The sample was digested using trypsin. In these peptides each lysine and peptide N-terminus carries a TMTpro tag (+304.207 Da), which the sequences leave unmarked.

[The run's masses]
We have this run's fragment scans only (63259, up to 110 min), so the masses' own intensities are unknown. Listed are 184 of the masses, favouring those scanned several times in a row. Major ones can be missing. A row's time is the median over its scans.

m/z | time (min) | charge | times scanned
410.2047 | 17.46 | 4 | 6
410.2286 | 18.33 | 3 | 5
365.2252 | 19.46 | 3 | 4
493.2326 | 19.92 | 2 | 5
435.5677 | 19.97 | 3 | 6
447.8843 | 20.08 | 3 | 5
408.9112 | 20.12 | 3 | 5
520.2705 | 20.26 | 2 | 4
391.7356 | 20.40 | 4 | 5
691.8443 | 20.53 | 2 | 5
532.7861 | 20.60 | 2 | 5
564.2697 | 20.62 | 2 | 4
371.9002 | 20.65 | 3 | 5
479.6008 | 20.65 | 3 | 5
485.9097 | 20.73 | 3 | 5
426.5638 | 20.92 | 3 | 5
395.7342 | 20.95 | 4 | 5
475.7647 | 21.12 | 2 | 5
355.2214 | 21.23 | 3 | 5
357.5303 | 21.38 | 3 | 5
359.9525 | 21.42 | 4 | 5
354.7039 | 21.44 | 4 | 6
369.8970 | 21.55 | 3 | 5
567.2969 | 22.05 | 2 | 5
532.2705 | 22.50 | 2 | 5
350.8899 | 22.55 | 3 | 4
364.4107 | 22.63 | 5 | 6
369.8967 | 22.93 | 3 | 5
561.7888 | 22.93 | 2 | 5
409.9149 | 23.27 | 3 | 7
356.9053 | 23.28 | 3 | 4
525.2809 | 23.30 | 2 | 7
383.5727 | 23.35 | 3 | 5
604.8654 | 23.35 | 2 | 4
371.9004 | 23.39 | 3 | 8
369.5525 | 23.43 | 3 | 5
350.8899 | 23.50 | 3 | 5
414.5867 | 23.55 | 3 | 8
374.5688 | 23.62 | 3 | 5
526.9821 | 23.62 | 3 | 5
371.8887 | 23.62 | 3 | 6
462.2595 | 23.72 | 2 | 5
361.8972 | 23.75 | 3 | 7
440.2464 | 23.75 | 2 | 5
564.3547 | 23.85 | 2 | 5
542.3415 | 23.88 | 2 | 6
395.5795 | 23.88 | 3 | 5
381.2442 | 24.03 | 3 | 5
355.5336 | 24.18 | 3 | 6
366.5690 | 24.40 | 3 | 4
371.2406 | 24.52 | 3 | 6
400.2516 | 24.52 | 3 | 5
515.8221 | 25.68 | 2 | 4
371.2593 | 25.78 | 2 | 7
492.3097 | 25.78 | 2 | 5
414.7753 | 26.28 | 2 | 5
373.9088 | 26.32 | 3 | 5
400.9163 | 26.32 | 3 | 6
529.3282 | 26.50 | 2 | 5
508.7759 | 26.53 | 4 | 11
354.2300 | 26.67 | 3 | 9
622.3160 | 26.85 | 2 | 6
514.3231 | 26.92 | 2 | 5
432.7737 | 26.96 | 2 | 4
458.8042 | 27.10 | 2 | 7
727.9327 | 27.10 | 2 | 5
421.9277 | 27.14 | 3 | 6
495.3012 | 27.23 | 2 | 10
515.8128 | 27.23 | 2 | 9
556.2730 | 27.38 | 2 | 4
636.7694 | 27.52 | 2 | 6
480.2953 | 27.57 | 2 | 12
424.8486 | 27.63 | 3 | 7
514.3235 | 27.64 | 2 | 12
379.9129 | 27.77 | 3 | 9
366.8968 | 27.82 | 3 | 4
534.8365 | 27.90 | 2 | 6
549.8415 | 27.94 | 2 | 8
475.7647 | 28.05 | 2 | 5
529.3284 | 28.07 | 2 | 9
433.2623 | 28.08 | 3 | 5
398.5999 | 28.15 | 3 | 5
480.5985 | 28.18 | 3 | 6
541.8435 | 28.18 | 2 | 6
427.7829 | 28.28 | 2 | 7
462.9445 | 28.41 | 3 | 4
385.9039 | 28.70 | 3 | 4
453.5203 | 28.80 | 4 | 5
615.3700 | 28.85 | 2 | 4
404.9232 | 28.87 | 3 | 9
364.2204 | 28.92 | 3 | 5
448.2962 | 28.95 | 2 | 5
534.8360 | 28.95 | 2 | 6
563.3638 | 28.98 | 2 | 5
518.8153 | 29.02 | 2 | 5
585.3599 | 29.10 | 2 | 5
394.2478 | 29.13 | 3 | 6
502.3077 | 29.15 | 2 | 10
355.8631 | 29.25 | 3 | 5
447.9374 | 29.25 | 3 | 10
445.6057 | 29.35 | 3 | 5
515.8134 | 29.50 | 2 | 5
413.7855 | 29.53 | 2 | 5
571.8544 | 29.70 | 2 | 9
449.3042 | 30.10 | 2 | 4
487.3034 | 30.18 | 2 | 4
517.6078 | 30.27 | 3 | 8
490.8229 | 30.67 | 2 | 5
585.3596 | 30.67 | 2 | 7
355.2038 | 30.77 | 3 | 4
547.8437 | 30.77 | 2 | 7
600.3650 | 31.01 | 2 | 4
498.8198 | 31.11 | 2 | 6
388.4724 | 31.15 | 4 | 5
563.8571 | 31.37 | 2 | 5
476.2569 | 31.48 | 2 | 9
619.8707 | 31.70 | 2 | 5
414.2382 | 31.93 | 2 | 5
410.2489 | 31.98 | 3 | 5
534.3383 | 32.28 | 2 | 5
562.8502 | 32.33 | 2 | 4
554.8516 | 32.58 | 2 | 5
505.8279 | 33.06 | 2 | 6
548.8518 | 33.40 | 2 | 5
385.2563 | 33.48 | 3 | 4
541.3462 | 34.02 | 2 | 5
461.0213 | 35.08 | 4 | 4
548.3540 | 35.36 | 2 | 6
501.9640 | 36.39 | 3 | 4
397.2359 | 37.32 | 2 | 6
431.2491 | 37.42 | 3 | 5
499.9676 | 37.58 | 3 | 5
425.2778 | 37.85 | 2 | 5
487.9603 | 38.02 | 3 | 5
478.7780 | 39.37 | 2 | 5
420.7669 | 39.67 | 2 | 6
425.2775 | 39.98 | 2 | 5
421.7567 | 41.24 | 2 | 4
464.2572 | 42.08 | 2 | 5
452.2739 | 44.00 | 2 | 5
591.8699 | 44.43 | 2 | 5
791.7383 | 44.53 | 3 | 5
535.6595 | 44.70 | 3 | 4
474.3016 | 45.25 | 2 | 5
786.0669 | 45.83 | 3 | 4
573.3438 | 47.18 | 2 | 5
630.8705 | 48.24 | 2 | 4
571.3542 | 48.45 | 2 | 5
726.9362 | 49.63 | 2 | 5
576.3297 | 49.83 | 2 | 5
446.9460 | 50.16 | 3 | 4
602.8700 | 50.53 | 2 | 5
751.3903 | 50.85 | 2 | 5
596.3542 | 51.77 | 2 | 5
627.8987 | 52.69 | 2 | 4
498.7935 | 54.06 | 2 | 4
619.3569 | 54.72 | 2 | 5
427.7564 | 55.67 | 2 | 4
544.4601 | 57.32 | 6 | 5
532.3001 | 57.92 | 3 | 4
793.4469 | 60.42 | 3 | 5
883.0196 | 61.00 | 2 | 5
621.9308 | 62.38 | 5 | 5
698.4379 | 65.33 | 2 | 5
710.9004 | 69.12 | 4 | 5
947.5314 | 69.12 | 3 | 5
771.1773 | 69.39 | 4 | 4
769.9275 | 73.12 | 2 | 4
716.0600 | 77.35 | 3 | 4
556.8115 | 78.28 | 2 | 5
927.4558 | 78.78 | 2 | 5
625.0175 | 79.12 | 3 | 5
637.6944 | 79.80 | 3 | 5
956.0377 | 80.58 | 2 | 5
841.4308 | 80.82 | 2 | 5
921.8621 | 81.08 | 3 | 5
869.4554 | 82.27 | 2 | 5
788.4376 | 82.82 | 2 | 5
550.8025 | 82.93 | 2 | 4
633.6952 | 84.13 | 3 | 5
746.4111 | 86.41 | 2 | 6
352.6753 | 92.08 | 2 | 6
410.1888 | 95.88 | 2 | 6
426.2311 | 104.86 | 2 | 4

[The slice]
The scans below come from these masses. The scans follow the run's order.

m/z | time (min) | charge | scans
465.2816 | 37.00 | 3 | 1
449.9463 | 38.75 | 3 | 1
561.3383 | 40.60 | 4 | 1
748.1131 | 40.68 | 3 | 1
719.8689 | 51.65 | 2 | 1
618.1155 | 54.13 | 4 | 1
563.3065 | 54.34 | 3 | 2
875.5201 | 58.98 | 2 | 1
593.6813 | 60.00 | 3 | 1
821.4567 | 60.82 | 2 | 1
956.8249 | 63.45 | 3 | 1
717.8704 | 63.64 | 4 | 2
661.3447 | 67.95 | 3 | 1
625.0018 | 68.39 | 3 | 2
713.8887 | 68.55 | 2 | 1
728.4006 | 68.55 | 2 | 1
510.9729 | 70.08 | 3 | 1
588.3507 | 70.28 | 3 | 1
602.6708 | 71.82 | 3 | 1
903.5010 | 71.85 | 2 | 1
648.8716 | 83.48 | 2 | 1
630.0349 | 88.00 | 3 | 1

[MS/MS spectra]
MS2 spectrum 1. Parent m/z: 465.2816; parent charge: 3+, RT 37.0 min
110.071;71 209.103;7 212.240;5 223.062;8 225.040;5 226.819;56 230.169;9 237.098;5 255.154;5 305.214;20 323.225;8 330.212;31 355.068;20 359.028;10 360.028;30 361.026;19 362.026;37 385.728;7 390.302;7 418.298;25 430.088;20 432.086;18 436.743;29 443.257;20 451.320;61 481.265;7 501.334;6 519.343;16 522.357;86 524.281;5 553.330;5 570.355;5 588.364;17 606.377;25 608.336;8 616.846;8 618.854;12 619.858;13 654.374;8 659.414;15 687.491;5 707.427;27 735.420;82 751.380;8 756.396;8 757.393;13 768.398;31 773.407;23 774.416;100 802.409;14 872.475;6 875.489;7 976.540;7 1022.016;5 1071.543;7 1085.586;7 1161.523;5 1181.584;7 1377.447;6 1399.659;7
Call: ITSEHAK
Match confidence: 99%
Assigned peaks:
m/z 110.071: immonium H
m/z 209.103: int(HA)
m/z 305.214: cleaved tag
m/z 330.212: y3(2+)
m/z 385.728: y4-18(2+)
m/z 390.302: a1
m/z 418.298: b1
m/z 436.743: b5(2+)
m/z 451.320: y1
m/z 501.334: b2-18
m/z 519.343: b2
m/z 522.357: y2
m/z 588.364: b3-18
m/z 606.377: b3
m/z 659.414: y3
m/z 707.427: a4
m/z 735.420: b4
m/z 872.475: b5
m/z 875.489: y5
m/z 976.540: y6

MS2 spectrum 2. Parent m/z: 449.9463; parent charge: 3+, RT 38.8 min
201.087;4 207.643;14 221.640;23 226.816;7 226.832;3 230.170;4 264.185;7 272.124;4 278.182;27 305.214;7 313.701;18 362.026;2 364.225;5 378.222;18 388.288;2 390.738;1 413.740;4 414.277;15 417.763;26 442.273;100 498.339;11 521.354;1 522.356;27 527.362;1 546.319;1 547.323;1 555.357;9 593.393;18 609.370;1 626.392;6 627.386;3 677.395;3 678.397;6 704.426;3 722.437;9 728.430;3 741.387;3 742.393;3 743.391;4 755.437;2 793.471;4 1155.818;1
Call: HLAEAAK
Match confidence: 99%
Assigned peaks:
m/z 201.087: int(AE)
m/z 221.640: b1(2+)
m/z 272.124: int(AEA)
m/z 278.182: b2(2+)
m/z 305.214: cleaved tag
m/z 313.701: b3(2+)
m/z 378.222: b4(2+)
m/z 413.740: b5(2+)
m/z 414.277: a1
m/z 442.273: b1
m/z 522.356: y2
m/z 527.362: a2
m/z 555.357: b2
m/z 593.393: y3
m/z 626.392: b3
m/z 704.426: y4-18
m/z 722.437: y4
m/z 755.437: b4
m/z 793.471: y5

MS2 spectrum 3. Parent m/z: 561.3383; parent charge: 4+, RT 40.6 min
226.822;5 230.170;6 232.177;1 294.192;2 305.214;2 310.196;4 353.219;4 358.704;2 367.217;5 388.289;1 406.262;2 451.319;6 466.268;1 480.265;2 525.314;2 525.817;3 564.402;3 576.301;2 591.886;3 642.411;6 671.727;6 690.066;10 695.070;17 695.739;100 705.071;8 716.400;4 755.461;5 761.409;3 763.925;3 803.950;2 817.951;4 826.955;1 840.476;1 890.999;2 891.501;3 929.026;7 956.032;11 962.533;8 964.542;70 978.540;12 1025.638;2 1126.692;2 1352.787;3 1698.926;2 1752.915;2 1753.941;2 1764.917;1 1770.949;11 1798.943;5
Call: TGRNPQ[+0.9840]TGKEIK
Match confidence: 85%
Assigned peaks:
m/z 305.214: cleaved tag
m/z 310.196: b3(2+)
m/z 358.704: b4-17(2+)
m/z 367.217: b4(2+)
m/z 406.262: b1
m/z 451.319: y1
m/z 480.265: b6(2+)
m/z 564.402: y2
m/z 591.886: y5(2+)
m/z 642.411: y6(2+)
m/z 716.400: b4-17
m/z 755.461: y8(2+)

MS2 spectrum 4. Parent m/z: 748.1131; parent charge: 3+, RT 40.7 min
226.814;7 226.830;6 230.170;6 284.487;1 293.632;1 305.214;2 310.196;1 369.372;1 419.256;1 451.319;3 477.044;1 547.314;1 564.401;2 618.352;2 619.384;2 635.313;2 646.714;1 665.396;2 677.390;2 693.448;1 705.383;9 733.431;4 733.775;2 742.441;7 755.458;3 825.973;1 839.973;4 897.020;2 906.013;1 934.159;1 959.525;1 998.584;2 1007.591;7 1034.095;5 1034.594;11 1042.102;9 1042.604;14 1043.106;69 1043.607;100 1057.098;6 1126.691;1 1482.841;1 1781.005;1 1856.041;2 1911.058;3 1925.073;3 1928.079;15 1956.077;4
Same neutral mass as scan 3, at another charge and at about the same time. Shared peaks include scan 3's b3(2+), y1, y2 and y8(2+).
Call: TGRNPQ[+0.9840]TGKEIK
Match confidence: 65%
Assigned peaks:
m/z 305.214: cleaved tag
m/z 310.196: b3(2+)
m/z 451.319: y1
m/z 564.401: y2
m/z 619.384: b3
m/z 693.448: y3
m/z 733.431: b4
m/z 742.441: parent-17(3+)
m/z 755.458: y8(2+)
m/z 839.973: b10(2+)
m/z 959.525: b6

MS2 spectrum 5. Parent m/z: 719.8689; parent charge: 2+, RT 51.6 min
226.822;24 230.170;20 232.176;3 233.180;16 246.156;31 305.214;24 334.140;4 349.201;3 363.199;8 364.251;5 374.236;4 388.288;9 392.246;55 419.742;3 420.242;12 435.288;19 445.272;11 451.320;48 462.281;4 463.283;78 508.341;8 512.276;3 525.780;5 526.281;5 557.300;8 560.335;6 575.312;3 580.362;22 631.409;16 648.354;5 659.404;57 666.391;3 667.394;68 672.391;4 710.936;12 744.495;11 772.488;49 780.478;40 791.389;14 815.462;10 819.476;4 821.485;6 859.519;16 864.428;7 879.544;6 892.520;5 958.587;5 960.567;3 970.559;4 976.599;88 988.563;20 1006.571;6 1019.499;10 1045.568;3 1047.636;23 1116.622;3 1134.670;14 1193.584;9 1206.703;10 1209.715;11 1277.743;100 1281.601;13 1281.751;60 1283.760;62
Call: DIDSEITDAR
Match confidence: 90%
Assigned peaks:
m/z 246.156: y2
m/z 305.214: cleaved tag
m/z 392.246: a1
m/z 420.242: b1
m/z 557.300: y5-18
m/z 575.312: y5
m/z 648.354: b3
m/z 791.389: y7
m/z 864.428: b5
m/z 1019.499: y9
m/z 1193.584: b8
Further peaks fit a co-eluting peptide: SAPVISEK/2 at m/z 719.94, with y1 451.320, b2 463.283, b3 560.335, y2 580.362, b4 659.404, y3 667.394, b5 772.488, y4 780.478, b6 859.519, y5 879.544, y6 976.599, b7 988.563, y7 1047.636

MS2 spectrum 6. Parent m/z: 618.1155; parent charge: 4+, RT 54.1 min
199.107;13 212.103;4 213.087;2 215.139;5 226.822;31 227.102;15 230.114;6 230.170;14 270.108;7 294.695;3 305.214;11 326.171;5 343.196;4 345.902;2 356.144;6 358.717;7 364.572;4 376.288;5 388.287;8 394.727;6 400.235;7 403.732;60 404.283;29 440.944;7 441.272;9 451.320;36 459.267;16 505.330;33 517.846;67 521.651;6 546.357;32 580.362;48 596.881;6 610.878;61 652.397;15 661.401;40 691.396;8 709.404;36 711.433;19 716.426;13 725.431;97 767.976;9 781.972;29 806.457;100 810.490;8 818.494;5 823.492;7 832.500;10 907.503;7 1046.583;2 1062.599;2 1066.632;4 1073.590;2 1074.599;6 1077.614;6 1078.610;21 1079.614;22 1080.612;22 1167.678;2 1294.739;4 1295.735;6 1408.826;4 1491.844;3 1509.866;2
Call: VTPKGETQLTPEEK
Match confidence: 99%
Assigned peaks:
m/z 199.107: int(TP)
m/z 212.103: int(TQ-18)
m/z 215.139: int(LT)
m/z 227.102: int(PE)
m/z 230.114: int(TQ)
m/z 305.214: cleaved tag
m/z 343.196: int(TQL)
m/z 356.144: int(PEE)
m/z 376.288: a1
m/z 394.727: y4-18(2+)
m/z 403.732: y4(2+)
m/z 404.283: b1
m/z 451.320: y1
m/z 505.330: b2
m/z 517.846: b4(2+)
m/z 546.357: b5(2+)
m/z 580.362: y2
m/z 610.878: b6(2+)
m/z 652.397: b7-18(2+)
m/z 661.401: b7(2+)
m/z 691.396: y3-18
m/z 709.404: y3
m/z 716.426: b8-18(2+)
m/z 725.431: b8(2+)
m/z 781.972: b9(2+)
m/z 806.457: y4
m/z 823.492: b10-18(2+)
m/z 832.500: b10(2+)
m/z 907.503: y5

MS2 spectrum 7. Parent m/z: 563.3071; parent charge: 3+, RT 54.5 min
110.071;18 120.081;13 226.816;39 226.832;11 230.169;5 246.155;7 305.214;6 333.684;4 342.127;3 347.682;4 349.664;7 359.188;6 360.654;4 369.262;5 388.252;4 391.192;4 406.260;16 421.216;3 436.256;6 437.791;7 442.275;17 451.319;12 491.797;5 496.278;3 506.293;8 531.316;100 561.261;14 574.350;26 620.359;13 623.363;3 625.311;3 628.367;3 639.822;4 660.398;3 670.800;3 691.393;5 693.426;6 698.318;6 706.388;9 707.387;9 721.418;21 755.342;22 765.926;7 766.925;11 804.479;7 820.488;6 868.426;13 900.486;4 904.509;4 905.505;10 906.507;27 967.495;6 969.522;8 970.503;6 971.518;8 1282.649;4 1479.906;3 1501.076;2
Call: TPAFVIGHGEEAR
Match confidence: 99%
Assigned peaks:
m/z 110.071: immonium H
m/z 120.081: immonium F
m/z 246.155: y2
m/z 305.214: cleaved tag
m/z 349.664: y6(2+)
m/z 406.260: b1
m/z 561.261: y5
m/z 574.350: b3
m/z 693.426: a4
m/z 698.318: y6
m/z 721.418: b4
m/z 755.342: y7
m/z 820.488: b5
m/z 868.426: y8
m/z 967.495: y9
m/z 1282.649: y12

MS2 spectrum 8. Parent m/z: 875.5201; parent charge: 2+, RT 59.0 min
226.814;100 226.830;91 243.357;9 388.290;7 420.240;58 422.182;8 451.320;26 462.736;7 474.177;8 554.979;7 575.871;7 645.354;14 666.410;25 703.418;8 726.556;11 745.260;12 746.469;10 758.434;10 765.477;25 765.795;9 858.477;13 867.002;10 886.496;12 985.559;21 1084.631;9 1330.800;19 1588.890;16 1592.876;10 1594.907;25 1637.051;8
Call: DPQLQVVTNK
Match confidence: 99%
Assigned peaks:
m/z 420.240: b1
m/z 451.320: y1
m/z 645.354: b3
m/z 666.410: y3
m/z 758.434: b4
m/z 765.477: y4
m/z 867.002: parent-17(2+)
m/z 886.496: b5
m/z 985.559: b6
m/z 1084.631: b7
m/z 1330.800: y9

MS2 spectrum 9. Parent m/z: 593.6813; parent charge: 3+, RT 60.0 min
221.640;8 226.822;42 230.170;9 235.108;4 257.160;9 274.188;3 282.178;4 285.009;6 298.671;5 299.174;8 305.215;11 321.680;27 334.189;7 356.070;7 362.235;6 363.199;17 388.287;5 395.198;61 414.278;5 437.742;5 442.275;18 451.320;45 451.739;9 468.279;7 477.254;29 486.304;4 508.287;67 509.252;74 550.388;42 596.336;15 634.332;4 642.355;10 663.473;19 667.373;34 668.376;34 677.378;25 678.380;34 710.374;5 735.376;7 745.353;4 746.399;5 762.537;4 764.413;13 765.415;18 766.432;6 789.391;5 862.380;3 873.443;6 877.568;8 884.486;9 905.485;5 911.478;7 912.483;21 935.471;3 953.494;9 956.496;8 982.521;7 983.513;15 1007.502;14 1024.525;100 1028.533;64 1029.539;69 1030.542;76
Call: HAEM[+15.9949]LDVIVK
Match confidence: 99%
Assigned peaks:
m/z 221.640: b1(2+)
m/z 257.160: b2(2+)
m/z 305.215: cleaved tag
m/z 321.680: b3(2+)
m/z 395.198: b4(2+)
m/z 414.278: a1
m/z 442.275: b1
m/z 451.320: y1
m/z 451.739: b5(2+)
m/z 509.252: b6(2+)
m/z 550.388: y2
m/z 642.355: b3
m/z 663.473: y3
m/z 762.537: y4
m/z 789.391: b4
m/z 877.568: y5
Further peaks fit a co-eluting peptide: GSLDSFVR/2 at m/z 592.83, with y2 274.188, y4 508.287, b4 677.378, b5 764.413, b6 911.478

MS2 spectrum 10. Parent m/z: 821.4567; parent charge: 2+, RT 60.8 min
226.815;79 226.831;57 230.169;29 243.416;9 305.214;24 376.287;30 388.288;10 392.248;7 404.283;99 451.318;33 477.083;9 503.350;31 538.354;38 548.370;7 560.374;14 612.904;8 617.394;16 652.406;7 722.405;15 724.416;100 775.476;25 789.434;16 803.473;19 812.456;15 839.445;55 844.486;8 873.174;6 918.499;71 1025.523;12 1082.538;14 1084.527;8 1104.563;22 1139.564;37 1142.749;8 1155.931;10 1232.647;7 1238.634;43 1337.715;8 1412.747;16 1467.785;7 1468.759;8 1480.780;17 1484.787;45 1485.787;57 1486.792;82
Call: VVGGWN[+0.9840]GESK
Match confidence: 99%
Assigned peaks:
m/z 305.214: cleaved tag
m/z 376.287: a1
m/z 404.283: b1
m/z 451.318: y1
m/z 503.350: b2
m/z 538.354: y2
m/z 560.374: b3
m/z 617.394: b4
m/z 724.416: y4
m/z 775.476: a5
m/z 803.473: b5
m/z 812.456: parent-18(2+)
m/z 839.445: y5
m/z 918.499: b6
m/z 1025.523: y6
m/z 1082.538: y7
m/z 1104.563: b8
m/z 1139.564: y8
m/z 1238.634: y9

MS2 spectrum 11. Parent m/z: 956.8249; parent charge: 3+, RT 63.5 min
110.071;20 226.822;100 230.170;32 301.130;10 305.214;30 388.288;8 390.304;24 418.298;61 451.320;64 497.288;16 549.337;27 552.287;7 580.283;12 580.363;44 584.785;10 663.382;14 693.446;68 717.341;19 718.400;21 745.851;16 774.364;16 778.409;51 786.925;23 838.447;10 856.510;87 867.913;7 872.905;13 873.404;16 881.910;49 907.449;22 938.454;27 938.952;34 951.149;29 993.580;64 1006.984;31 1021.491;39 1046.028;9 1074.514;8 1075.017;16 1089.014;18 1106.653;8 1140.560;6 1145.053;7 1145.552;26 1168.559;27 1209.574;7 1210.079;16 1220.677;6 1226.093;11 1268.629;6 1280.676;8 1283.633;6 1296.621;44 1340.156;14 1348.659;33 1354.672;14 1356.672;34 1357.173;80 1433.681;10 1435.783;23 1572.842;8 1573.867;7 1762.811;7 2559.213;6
Call: IMNDENFQHGGTNIHYLEK
Match confidence: 99%
Assigned peaks:
m/z 110.071: immonium H
m/z 301.130: int(HY)
m/z 305.214: cleaved tag
m/z 390.304: a1
m/z 418.298: b1
m/z 451.320: y1
m/z 497.288: y5(2+)
m/z 549.337: b2
m/z 580.363: y2
m/z 663.382: b3
m/z 693.446: y3
m/z 717.341: b9(2+)
m/z 718.400: y10(2+)
m/z 745.851: b10(2+)
m/z 774.364: b11(2+)
m/z 778.409: b4
m/z 786.925: y11(2+)
m/z 856.510: y4
m/z 872.905: b13-18(2+)
m/z 873.404: b13-17(2+)
m/z 881.910: b13(2+)
m/z 907.449: b5
m/z 938.454: b14(2+)
m/z 938.952: b14(2+) 13C
m/z 951.149: parent-17(3+)
m/z 1006.984: b15(2+)
m/z 1021.491: b6
m/z 1046.028: y15(2+)
m/z 1106.653: y6
m/z 1140.560: a7
m/z 1145.053: b17(2+)
m/z 1168.559: b7
m/z 1209.574: b18(2+)
m/z 1210.079: b18(2+) 13C
m/z 1226.093: y18(2+)
m/z 1268.629: a8
m/z 1296.621: b8
m/z 1433.681: b9
m/z 1435.783: y10
m/z 1572.842: y11
m/z 1762.811: b13

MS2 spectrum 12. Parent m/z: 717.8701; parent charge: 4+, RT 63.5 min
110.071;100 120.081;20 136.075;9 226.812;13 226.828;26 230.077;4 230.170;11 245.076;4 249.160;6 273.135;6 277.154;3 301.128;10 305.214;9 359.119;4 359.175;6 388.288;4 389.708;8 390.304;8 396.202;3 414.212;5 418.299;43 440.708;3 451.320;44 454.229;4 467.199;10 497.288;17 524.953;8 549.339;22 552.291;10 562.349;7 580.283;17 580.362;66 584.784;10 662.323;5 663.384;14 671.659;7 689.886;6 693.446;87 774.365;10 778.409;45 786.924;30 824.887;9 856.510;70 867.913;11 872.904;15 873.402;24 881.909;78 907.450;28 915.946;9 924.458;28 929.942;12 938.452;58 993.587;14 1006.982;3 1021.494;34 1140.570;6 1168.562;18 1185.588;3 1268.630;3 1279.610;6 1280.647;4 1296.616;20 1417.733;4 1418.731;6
The same neutral mass as scan 11, in a different charge state and at about the same time. Shared peaks include that scan's b14(2+), b15(2+), y1, y2, y3, y4, y5(2+) and y11(2+).
Call: IMNDENFQHGGTNIHYLEK
Match confidence: 99%
Assigned peaks:
m/z 110.071: immonium H
m/z 120.081: immonium F
m/z 136.075: immonium Y
m/z 230.077: int(ND)
m/z 245.076: int(DE)
m/z 249.160: int(YL-28)
m/z 273.135: int(HY-28)
m/z 277.154: int(YL)
m/z 301.128: int(HY)
m/z 305.214: cleaved tag
m/z 359.119: int(NDE)
m/z 390.304: a1
m/z 414.212: int(IHY)
m/z 418.299: b1
m/z 451.320: y1
m/z 497.288: y5(2+)
m/z 524.953: y11(3+)
m/z 549.339: b2
m/z 562.349: y2-18
m/z 580.362: y2
m/z 663.384: b3
m/z 671.659: b15(3+)
m/z 689.886: y9(2+)
m/z 693.446: y3
m/z 774.365: b11(2+)
m/z 778.409: b4
m/z 786.924: y11(2+)
m/z 824.887: b12(2+)
m/z 856.510: y4
m/z 872.904: b13-18(2+)
m/z 873.402: b13-17(2+)
m/z 881.909: b13(2+)
m/z 907.450: b5
m/z 929.942: b14-17(2+)
m/z 938.452: b14(2+)
m/z 1006.982: b15(2+)
m/z 1021.494: b6
m/z 1140.570: a7
m/z 1168.562: b7
m/z 1268.630: a8
m/z 1296.616: b8

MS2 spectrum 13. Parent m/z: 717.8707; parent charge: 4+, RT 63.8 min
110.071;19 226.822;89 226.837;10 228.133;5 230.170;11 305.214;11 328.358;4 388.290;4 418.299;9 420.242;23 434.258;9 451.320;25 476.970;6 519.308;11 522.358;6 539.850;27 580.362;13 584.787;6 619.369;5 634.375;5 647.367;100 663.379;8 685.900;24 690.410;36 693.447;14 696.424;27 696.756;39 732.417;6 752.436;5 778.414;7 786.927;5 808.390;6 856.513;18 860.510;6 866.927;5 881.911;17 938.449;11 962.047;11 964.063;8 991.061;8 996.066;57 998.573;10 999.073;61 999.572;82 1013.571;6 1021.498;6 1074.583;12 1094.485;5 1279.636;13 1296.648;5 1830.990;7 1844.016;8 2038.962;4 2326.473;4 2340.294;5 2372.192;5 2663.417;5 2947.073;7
The same neutral mass as scan 11, in a different charge state and at about the same time. The peaks in common include that scan's b6, b13(2+), b14(2+), y1, y2, y3, y4 and y11(2+).
Call: IMNDENFQHGGTNIHYLEK
Match confidence: 99%
Assigned peaks:
m/z 110.071: immonium H
m/z 305.214: cleaved tag
m/z 418.299: b1
m/z 420.242: y4-17(2+)
m/z 451.320: y1
m/z 580.362: y2
m/z 663.379: b3
m/z 693.447: y3
m/z 778.414: b4
m/z 786.927: y11(2+)
m/z 856.513: y4
m/z 881.911: b13(2+)
m/z 938.449: b14(2+)
m/z 1021.498: b6

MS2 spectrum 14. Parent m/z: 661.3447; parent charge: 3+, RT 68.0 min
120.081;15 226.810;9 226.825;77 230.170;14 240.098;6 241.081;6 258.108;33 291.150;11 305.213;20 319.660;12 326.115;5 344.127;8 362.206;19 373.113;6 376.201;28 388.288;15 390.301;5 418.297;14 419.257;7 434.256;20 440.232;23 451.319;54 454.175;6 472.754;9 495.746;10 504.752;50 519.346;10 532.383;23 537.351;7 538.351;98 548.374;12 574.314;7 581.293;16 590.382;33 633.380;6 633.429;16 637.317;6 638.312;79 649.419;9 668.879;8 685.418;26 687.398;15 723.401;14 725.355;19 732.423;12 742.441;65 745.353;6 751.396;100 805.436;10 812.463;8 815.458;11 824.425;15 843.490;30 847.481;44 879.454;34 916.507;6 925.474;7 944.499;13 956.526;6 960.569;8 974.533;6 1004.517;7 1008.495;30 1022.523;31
Call: EM[+15.9949]GLQEMTGFSK
Match confidence: 99%
Assigned peaks:
m/z 120.081: immonium F
m/z 240.098: int(QE-18)
m/z 258.108: int(QE)
m/z 305.213: cleaved tag
m/z 434.256: b1
m/z 451.319: y1
m/z 538.351: y2
m/z 574.314: b3-64
m/z 581.293: b2
m/z 638.312: b3
m/z 685.418: y3
m/z 687.398: b4-64
m/z 723.401: a4
m/z 742.441: y4
m/z 751.396: b4
m/z 815.458: b5-64
m/z 843.490: y5
m/z 879.454: b5
m/z 944.499: b6-64
m/z 974.533: y6
m/z 1008.495: b6
Further peaks fit a co-eluting peptide: TIAAADLPTVGTAGTYR/3 at m/z 661.37, with b2 519.346, b3 590.382, y7 725.355, y8 824.425, b6 847.481, y9 925.474, b7 960.569, y10 1022.523

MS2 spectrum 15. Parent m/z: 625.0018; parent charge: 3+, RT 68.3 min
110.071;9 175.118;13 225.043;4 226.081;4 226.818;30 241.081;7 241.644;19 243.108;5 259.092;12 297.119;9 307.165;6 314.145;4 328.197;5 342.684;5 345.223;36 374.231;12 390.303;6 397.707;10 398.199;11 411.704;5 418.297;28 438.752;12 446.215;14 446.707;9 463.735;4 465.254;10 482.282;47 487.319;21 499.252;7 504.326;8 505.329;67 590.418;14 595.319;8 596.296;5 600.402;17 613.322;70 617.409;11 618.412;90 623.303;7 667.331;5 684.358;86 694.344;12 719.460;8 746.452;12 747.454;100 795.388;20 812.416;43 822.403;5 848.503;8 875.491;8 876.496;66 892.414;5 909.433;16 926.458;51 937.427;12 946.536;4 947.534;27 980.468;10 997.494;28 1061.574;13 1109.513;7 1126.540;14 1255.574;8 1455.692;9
Call: LSLEEANQAMHGLR
Match confidence: 99%
Assigned peaks:
m/z 110.071: immonium H
m/z 175.118: y1
m/z 241.081: int(EE-18)
m/z 241.644: y4(2+)
m/z 243.108: int(NQ)
m/z 259.092: int(EE)
m/z 307.165: y5(2+)
m/z 314.145: int(ANQ)
m/z 328.197: y3-17
m/z 342.684: y6(2+)
m/z 345.223: y3
m/z 390.303: a1
m/z 398.199: y7-17(2+)
m/z 418.297: b1
m/z 463.735: y8(2+)
m/z 465.254: y4-17
m/z 482.282: y4
m/z 487.319: b2-18
m/z 499.252: y9(2+)
m/z 505.329: b2
m/z 590.418: a3
m/z 596.296: y5-17
m/z 600.402: b3-18
m/z 613.322: y5
m/z 618.412: b3
m/z 667.331: y6-17
m/z 684.358: y6
m/z 719.460: a4
m/z 747.454: b4
m/z 795.388: y7-17
m/z 812.416: y7
m/z 848.503: a5
m/z 876.496: b5
m/z 909.433: y8-17
m/z 926.458: y8
m/z 947.534: b6
m/z 980.468: y9-17
m/z 997.494: y9
m/z 1061.574: b7
m/z 1109.513: y10-17
m/z 1126.540: y10
m/z 1255.574: y11
m/z 1455.692: y13

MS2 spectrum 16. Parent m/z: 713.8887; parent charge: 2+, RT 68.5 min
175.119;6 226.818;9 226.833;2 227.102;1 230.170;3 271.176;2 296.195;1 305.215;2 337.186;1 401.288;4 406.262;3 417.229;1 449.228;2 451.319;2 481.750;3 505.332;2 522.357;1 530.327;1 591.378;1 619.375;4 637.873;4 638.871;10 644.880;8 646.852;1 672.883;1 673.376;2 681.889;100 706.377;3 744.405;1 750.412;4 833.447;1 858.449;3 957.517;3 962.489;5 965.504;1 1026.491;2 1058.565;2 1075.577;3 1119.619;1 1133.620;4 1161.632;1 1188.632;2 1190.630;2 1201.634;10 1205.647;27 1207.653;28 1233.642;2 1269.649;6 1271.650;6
Call: TVNMM[+15.9949]ELIR
Match confidence: 85%
Assigned peaks:
m/z 175.119: y1
m/z 271.176: y2-17
m/z 305.215: cleaved tag
m/z 401.288: y3
m/z 406.262: b1
m/z 505.332: b2
m/z 530.327: y4
m/z 591.378: a3
m/z 619.375: b3
m/z 681.889: parent-64(2+)
m/z 744.405: y6-64
m/z 750.412: b4
m/z 833.447: b5-64
m/z 858.449: y7-64
m/z 957.517: y8-64
m/z 962.489: b6-64
m/z 1026.491: b6
m/z 1075.577: b7-64

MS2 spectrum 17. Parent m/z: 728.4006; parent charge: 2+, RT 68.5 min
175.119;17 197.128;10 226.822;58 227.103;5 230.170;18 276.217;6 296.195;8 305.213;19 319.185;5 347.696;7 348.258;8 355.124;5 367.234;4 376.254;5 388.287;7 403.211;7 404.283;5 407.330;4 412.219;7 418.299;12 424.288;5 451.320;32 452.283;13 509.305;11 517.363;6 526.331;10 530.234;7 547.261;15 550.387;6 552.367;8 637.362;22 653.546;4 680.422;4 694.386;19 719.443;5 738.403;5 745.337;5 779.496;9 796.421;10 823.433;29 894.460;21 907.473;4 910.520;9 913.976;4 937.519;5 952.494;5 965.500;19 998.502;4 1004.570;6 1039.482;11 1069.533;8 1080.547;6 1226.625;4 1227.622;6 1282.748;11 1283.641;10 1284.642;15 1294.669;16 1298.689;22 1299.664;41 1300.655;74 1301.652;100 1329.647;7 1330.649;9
Call: AQEYMAAVIR
Match confidence: 90%
Assigned peaks:
m/z 175.119: y1
m/z 305.213: cleaved tag
m/z 348.258: a1
m/z 376.254: b1
m/z 796.421: b4
m/z 952.494: y8
m/z 998.502: b6
m/z 1069.533: b7
m/z 1080.547: y9

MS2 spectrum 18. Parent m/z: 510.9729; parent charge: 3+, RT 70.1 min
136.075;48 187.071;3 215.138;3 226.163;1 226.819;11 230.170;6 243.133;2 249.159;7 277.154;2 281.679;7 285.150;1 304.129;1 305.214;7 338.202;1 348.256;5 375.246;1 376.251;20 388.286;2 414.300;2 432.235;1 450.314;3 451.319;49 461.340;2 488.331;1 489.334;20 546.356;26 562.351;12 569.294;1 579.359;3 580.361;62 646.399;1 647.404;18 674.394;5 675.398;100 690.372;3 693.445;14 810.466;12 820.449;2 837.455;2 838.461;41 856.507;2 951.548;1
Call: ALGEYLEK
Match confidence: 99%
Assigned peaks:
m/z 136.075: immonium Y
m/z 187.071: int(GE)
m/z 215.138: int(LE-28)
m/z 226.163: y1(2+)
m/z 243.133: int(LE)
m/z 249.159: int(YL-28)
m/z 277.154: int(YL)
m/z 281.679: y2-18(2+)
m/z 305.214: cleaved tag
m/z 348.256: a1
m/z 376.251: b1
m/z 451.319: y1
m/z 461.340: a2
m/z 489.334: b2
m/z 546.356: b3
m/z 562.351: y2-18
m/z 580.361: y2
m/z 647.404: a4
m/z 675.398: b4
m/z 693.445: y3
m/z 810.466: a5
m/z 820.449: b5-18
m/z 838.461: b5
m/z 856.507: y4
m/z 951.548: b6

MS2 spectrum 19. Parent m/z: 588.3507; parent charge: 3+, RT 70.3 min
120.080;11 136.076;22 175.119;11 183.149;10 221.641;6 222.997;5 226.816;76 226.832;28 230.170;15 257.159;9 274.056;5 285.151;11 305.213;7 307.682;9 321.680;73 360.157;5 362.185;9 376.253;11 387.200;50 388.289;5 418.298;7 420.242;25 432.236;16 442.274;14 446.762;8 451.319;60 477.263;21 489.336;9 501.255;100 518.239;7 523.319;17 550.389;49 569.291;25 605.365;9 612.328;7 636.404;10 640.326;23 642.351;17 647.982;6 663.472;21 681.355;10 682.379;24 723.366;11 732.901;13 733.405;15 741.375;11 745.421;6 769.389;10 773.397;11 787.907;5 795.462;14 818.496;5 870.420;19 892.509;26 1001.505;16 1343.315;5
Compared with scan 9, the neutral mass is about 15.99 Da lighter. Shared peaks include that scan's b1, b1(2+), b2(2+), b3, b3(2+), y1, y2 and y3. Shifted by that mass, divided by the ion's charge: that scan's b4 to 773.397, b4(2+) to 387.200, b6(2+) to 501.255.
Call: HAEMLDVIVK
Match confidence: 99%
Assigned peaks:
m/z 221.641: b1(2+)
m/z 257.159: b2(2+)
m/z 305.213: cleaved tag
m/z 321.680: b3(2+)
m/z 360.157: int(MLD)
m/z 387.200: b4(2+)
m/z 442.274: b1
m/z 451.319: y1
m/z 501.255: b6(2+)
m/z 550.389: y2
m/z 642.351: b3
m/z 663.472: y3
m/z 773.397: b4
m/z 1001.505: b6

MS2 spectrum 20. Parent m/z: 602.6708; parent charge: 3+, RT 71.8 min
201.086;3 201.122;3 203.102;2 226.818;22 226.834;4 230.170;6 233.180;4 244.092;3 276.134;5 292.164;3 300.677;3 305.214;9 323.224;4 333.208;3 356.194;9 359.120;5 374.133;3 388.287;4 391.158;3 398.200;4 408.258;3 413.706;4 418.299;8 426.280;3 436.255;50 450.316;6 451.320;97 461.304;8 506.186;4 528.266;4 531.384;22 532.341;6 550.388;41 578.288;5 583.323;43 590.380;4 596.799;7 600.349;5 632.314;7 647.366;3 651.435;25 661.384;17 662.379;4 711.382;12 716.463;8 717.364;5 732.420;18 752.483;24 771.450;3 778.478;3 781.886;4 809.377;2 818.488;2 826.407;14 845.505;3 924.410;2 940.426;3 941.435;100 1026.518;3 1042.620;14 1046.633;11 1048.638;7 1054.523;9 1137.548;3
Call: MFQDDITTVK
Match confidence: 99%
Assigned peaks:
m/z 201.122: int(TV)
m/z 203.102: int(TT)
m/z 244.092: int(QD)
m/z 276.134: int(FQ)
m/z 305.214: cleaved tag
m/z 359.120: int(QDD)
m/z 391.158: int(FQD)
m/z 408.258: a1
m/z 436.255: b1
m/z 451.320: y1
m/z 506.186: int(FQDD)
m/z 550.388: y2
m/z 583.323: b2
m/z 651.435: y3
m/z 711.382: b3
m/z 752.483: y4
m/z 809.377: b4-17
m/z 826.407: b4
m/z 924.410: b5-17
m/z 941.435: b5
m/z 1026.518: a6
m/z 1054.523: b6
m/z 1137.548: b7-18

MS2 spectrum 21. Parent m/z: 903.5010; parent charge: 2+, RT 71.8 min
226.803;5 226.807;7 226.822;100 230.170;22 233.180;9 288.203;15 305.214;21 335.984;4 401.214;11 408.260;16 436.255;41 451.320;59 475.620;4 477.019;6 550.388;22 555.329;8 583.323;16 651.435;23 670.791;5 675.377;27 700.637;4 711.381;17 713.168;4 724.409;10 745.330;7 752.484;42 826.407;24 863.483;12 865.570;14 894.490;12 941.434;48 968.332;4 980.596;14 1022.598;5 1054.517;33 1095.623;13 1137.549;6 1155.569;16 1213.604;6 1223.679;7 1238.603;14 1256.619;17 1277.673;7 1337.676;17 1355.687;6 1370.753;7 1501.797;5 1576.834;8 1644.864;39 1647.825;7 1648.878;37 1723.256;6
Same neutral mass as scan 20, in a different charge state and at about the same time. Shared peaks include scan 20's b3, b4, b5, b6, y1, y2, y3 and y4.
Call: MFQDDITTVK
Match confidence: 99%
Assigned peaks:
m/z 305.214: cleaved tag
m/z 408.260: a1
m/z 436.255: b1
m/z 451.320: y1
m/z 550.388: y2
m/z 555.329: a2
m/z 583.323: b2
m/z 651.435: y3
m/z 711.381: b3
m/z 752.484: y4
m/z 826.407: b4
m/z 865.570: y5
m/z 894.490: parent-18(2+)
m/z 941.434: b5
m/z 980.596: y6
m/z 1054.517: b6
m/z 1095.623: y7
m/z 1137.549: b7-18
m/z 1155.569: b7
m/z 1223.679: y8
m/z 1238.603: b8-18
m/z 1256.619: b8
m/z 1337.676: b9-18
m/z 1355.687: b9
m/z 1370.753: y9

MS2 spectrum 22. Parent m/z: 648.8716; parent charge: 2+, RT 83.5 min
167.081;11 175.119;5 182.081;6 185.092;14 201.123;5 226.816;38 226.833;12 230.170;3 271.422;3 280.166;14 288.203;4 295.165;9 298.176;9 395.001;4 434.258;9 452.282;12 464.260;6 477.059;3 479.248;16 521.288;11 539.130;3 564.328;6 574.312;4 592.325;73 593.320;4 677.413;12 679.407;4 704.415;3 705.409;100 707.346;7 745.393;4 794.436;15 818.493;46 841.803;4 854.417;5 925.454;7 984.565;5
Call: ESAIIPSLY
Match confidence: 99%
Assigned peaks:
m/z 167.081: int(PS-18)
m/z 182.081: y1
m/z 185.092: int(PS)
m/z 201.123: int(SL)
m/z 280.166: int(IPS-18)
m/z 295.165: y2
m/z 298.176: int(IPS)
m/z 434.258: b1
m/z 479.248: y4
m/z 521.288: b2
m/z 564.328: a3
m/z 574.312: b3-18
m/z 592.325: b3
m/z 677.413: a4
m/z 705.409: b4
m/z 818.493: b5
m/z 984.565: b7-18

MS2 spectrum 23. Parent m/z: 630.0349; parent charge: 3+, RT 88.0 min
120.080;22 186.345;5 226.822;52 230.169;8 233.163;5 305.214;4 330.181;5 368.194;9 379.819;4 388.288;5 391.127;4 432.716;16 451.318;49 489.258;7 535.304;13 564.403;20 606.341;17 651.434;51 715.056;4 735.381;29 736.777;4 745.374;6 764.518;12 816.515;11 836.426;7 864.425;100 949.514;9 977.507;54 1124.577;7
Call: TEAEELFLSLK
Match confidence: 99%
Assigned peaks:
m/z 120.080: immonium F
m/z 305.214: cleaved tag
m/z 451.318: y1
m/z 535.304: b2
m/z 564.403: y2
m/z 606.341: b3
m/z 651.434: y3
m/z 735.381: b4
m/z 764.518: y4
m/z 836.426: a5
m/z 864.425: b5
m/z 949.514: a6
m/z 977.507: b6
m/z 1124.577: b7

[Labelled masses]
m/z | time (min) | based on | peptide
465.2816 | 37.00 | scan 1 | ITSEHAK
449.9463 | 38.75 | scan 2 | HLAEAAK
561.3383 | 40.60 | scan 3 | TGRNPQ[+0.9840]TGKEIK
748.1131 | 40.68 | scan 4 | TGRNPQ[+0.9840]TGKEIK (uncertain)
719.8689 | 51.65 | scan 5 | DIDSEITDAR
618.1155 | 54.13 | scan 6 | VTPKGETQLTPEEK
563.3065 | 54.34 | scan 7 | TPAFVIGHGEEAR
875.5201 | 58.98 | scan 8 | DPQLQVVTNK
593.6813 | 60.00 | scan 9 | HAEM[+15.9949]LDVIVK
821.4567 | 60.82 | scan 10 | VVGGWN[+0.9840]GESK
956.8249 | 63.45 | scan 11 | IMNDENFQHGGTNIHYLEK
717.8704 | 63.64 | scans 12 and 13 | IMNDENFQHGGTNIHYLEK
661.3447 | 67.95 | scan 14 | EM[+15.9949]GLQEMTGFSK
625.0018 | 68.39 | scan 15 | LSLEEANQAMHGLR
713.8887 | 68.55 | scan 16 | TVNMM[+15.9949]ELIR
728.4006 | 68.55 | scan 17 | AQEYMAAVIR
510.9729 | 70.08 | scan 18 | ALGEYLEK
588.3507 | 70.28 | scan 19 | HAEMLDVIVK
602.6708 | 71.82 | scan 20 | MFQDDITTVK
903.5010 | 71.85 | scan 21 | MFQDDITTVK
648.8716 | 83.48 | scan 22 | ESAIIPSLY
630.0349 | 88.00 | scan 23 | TEAEELFLSLK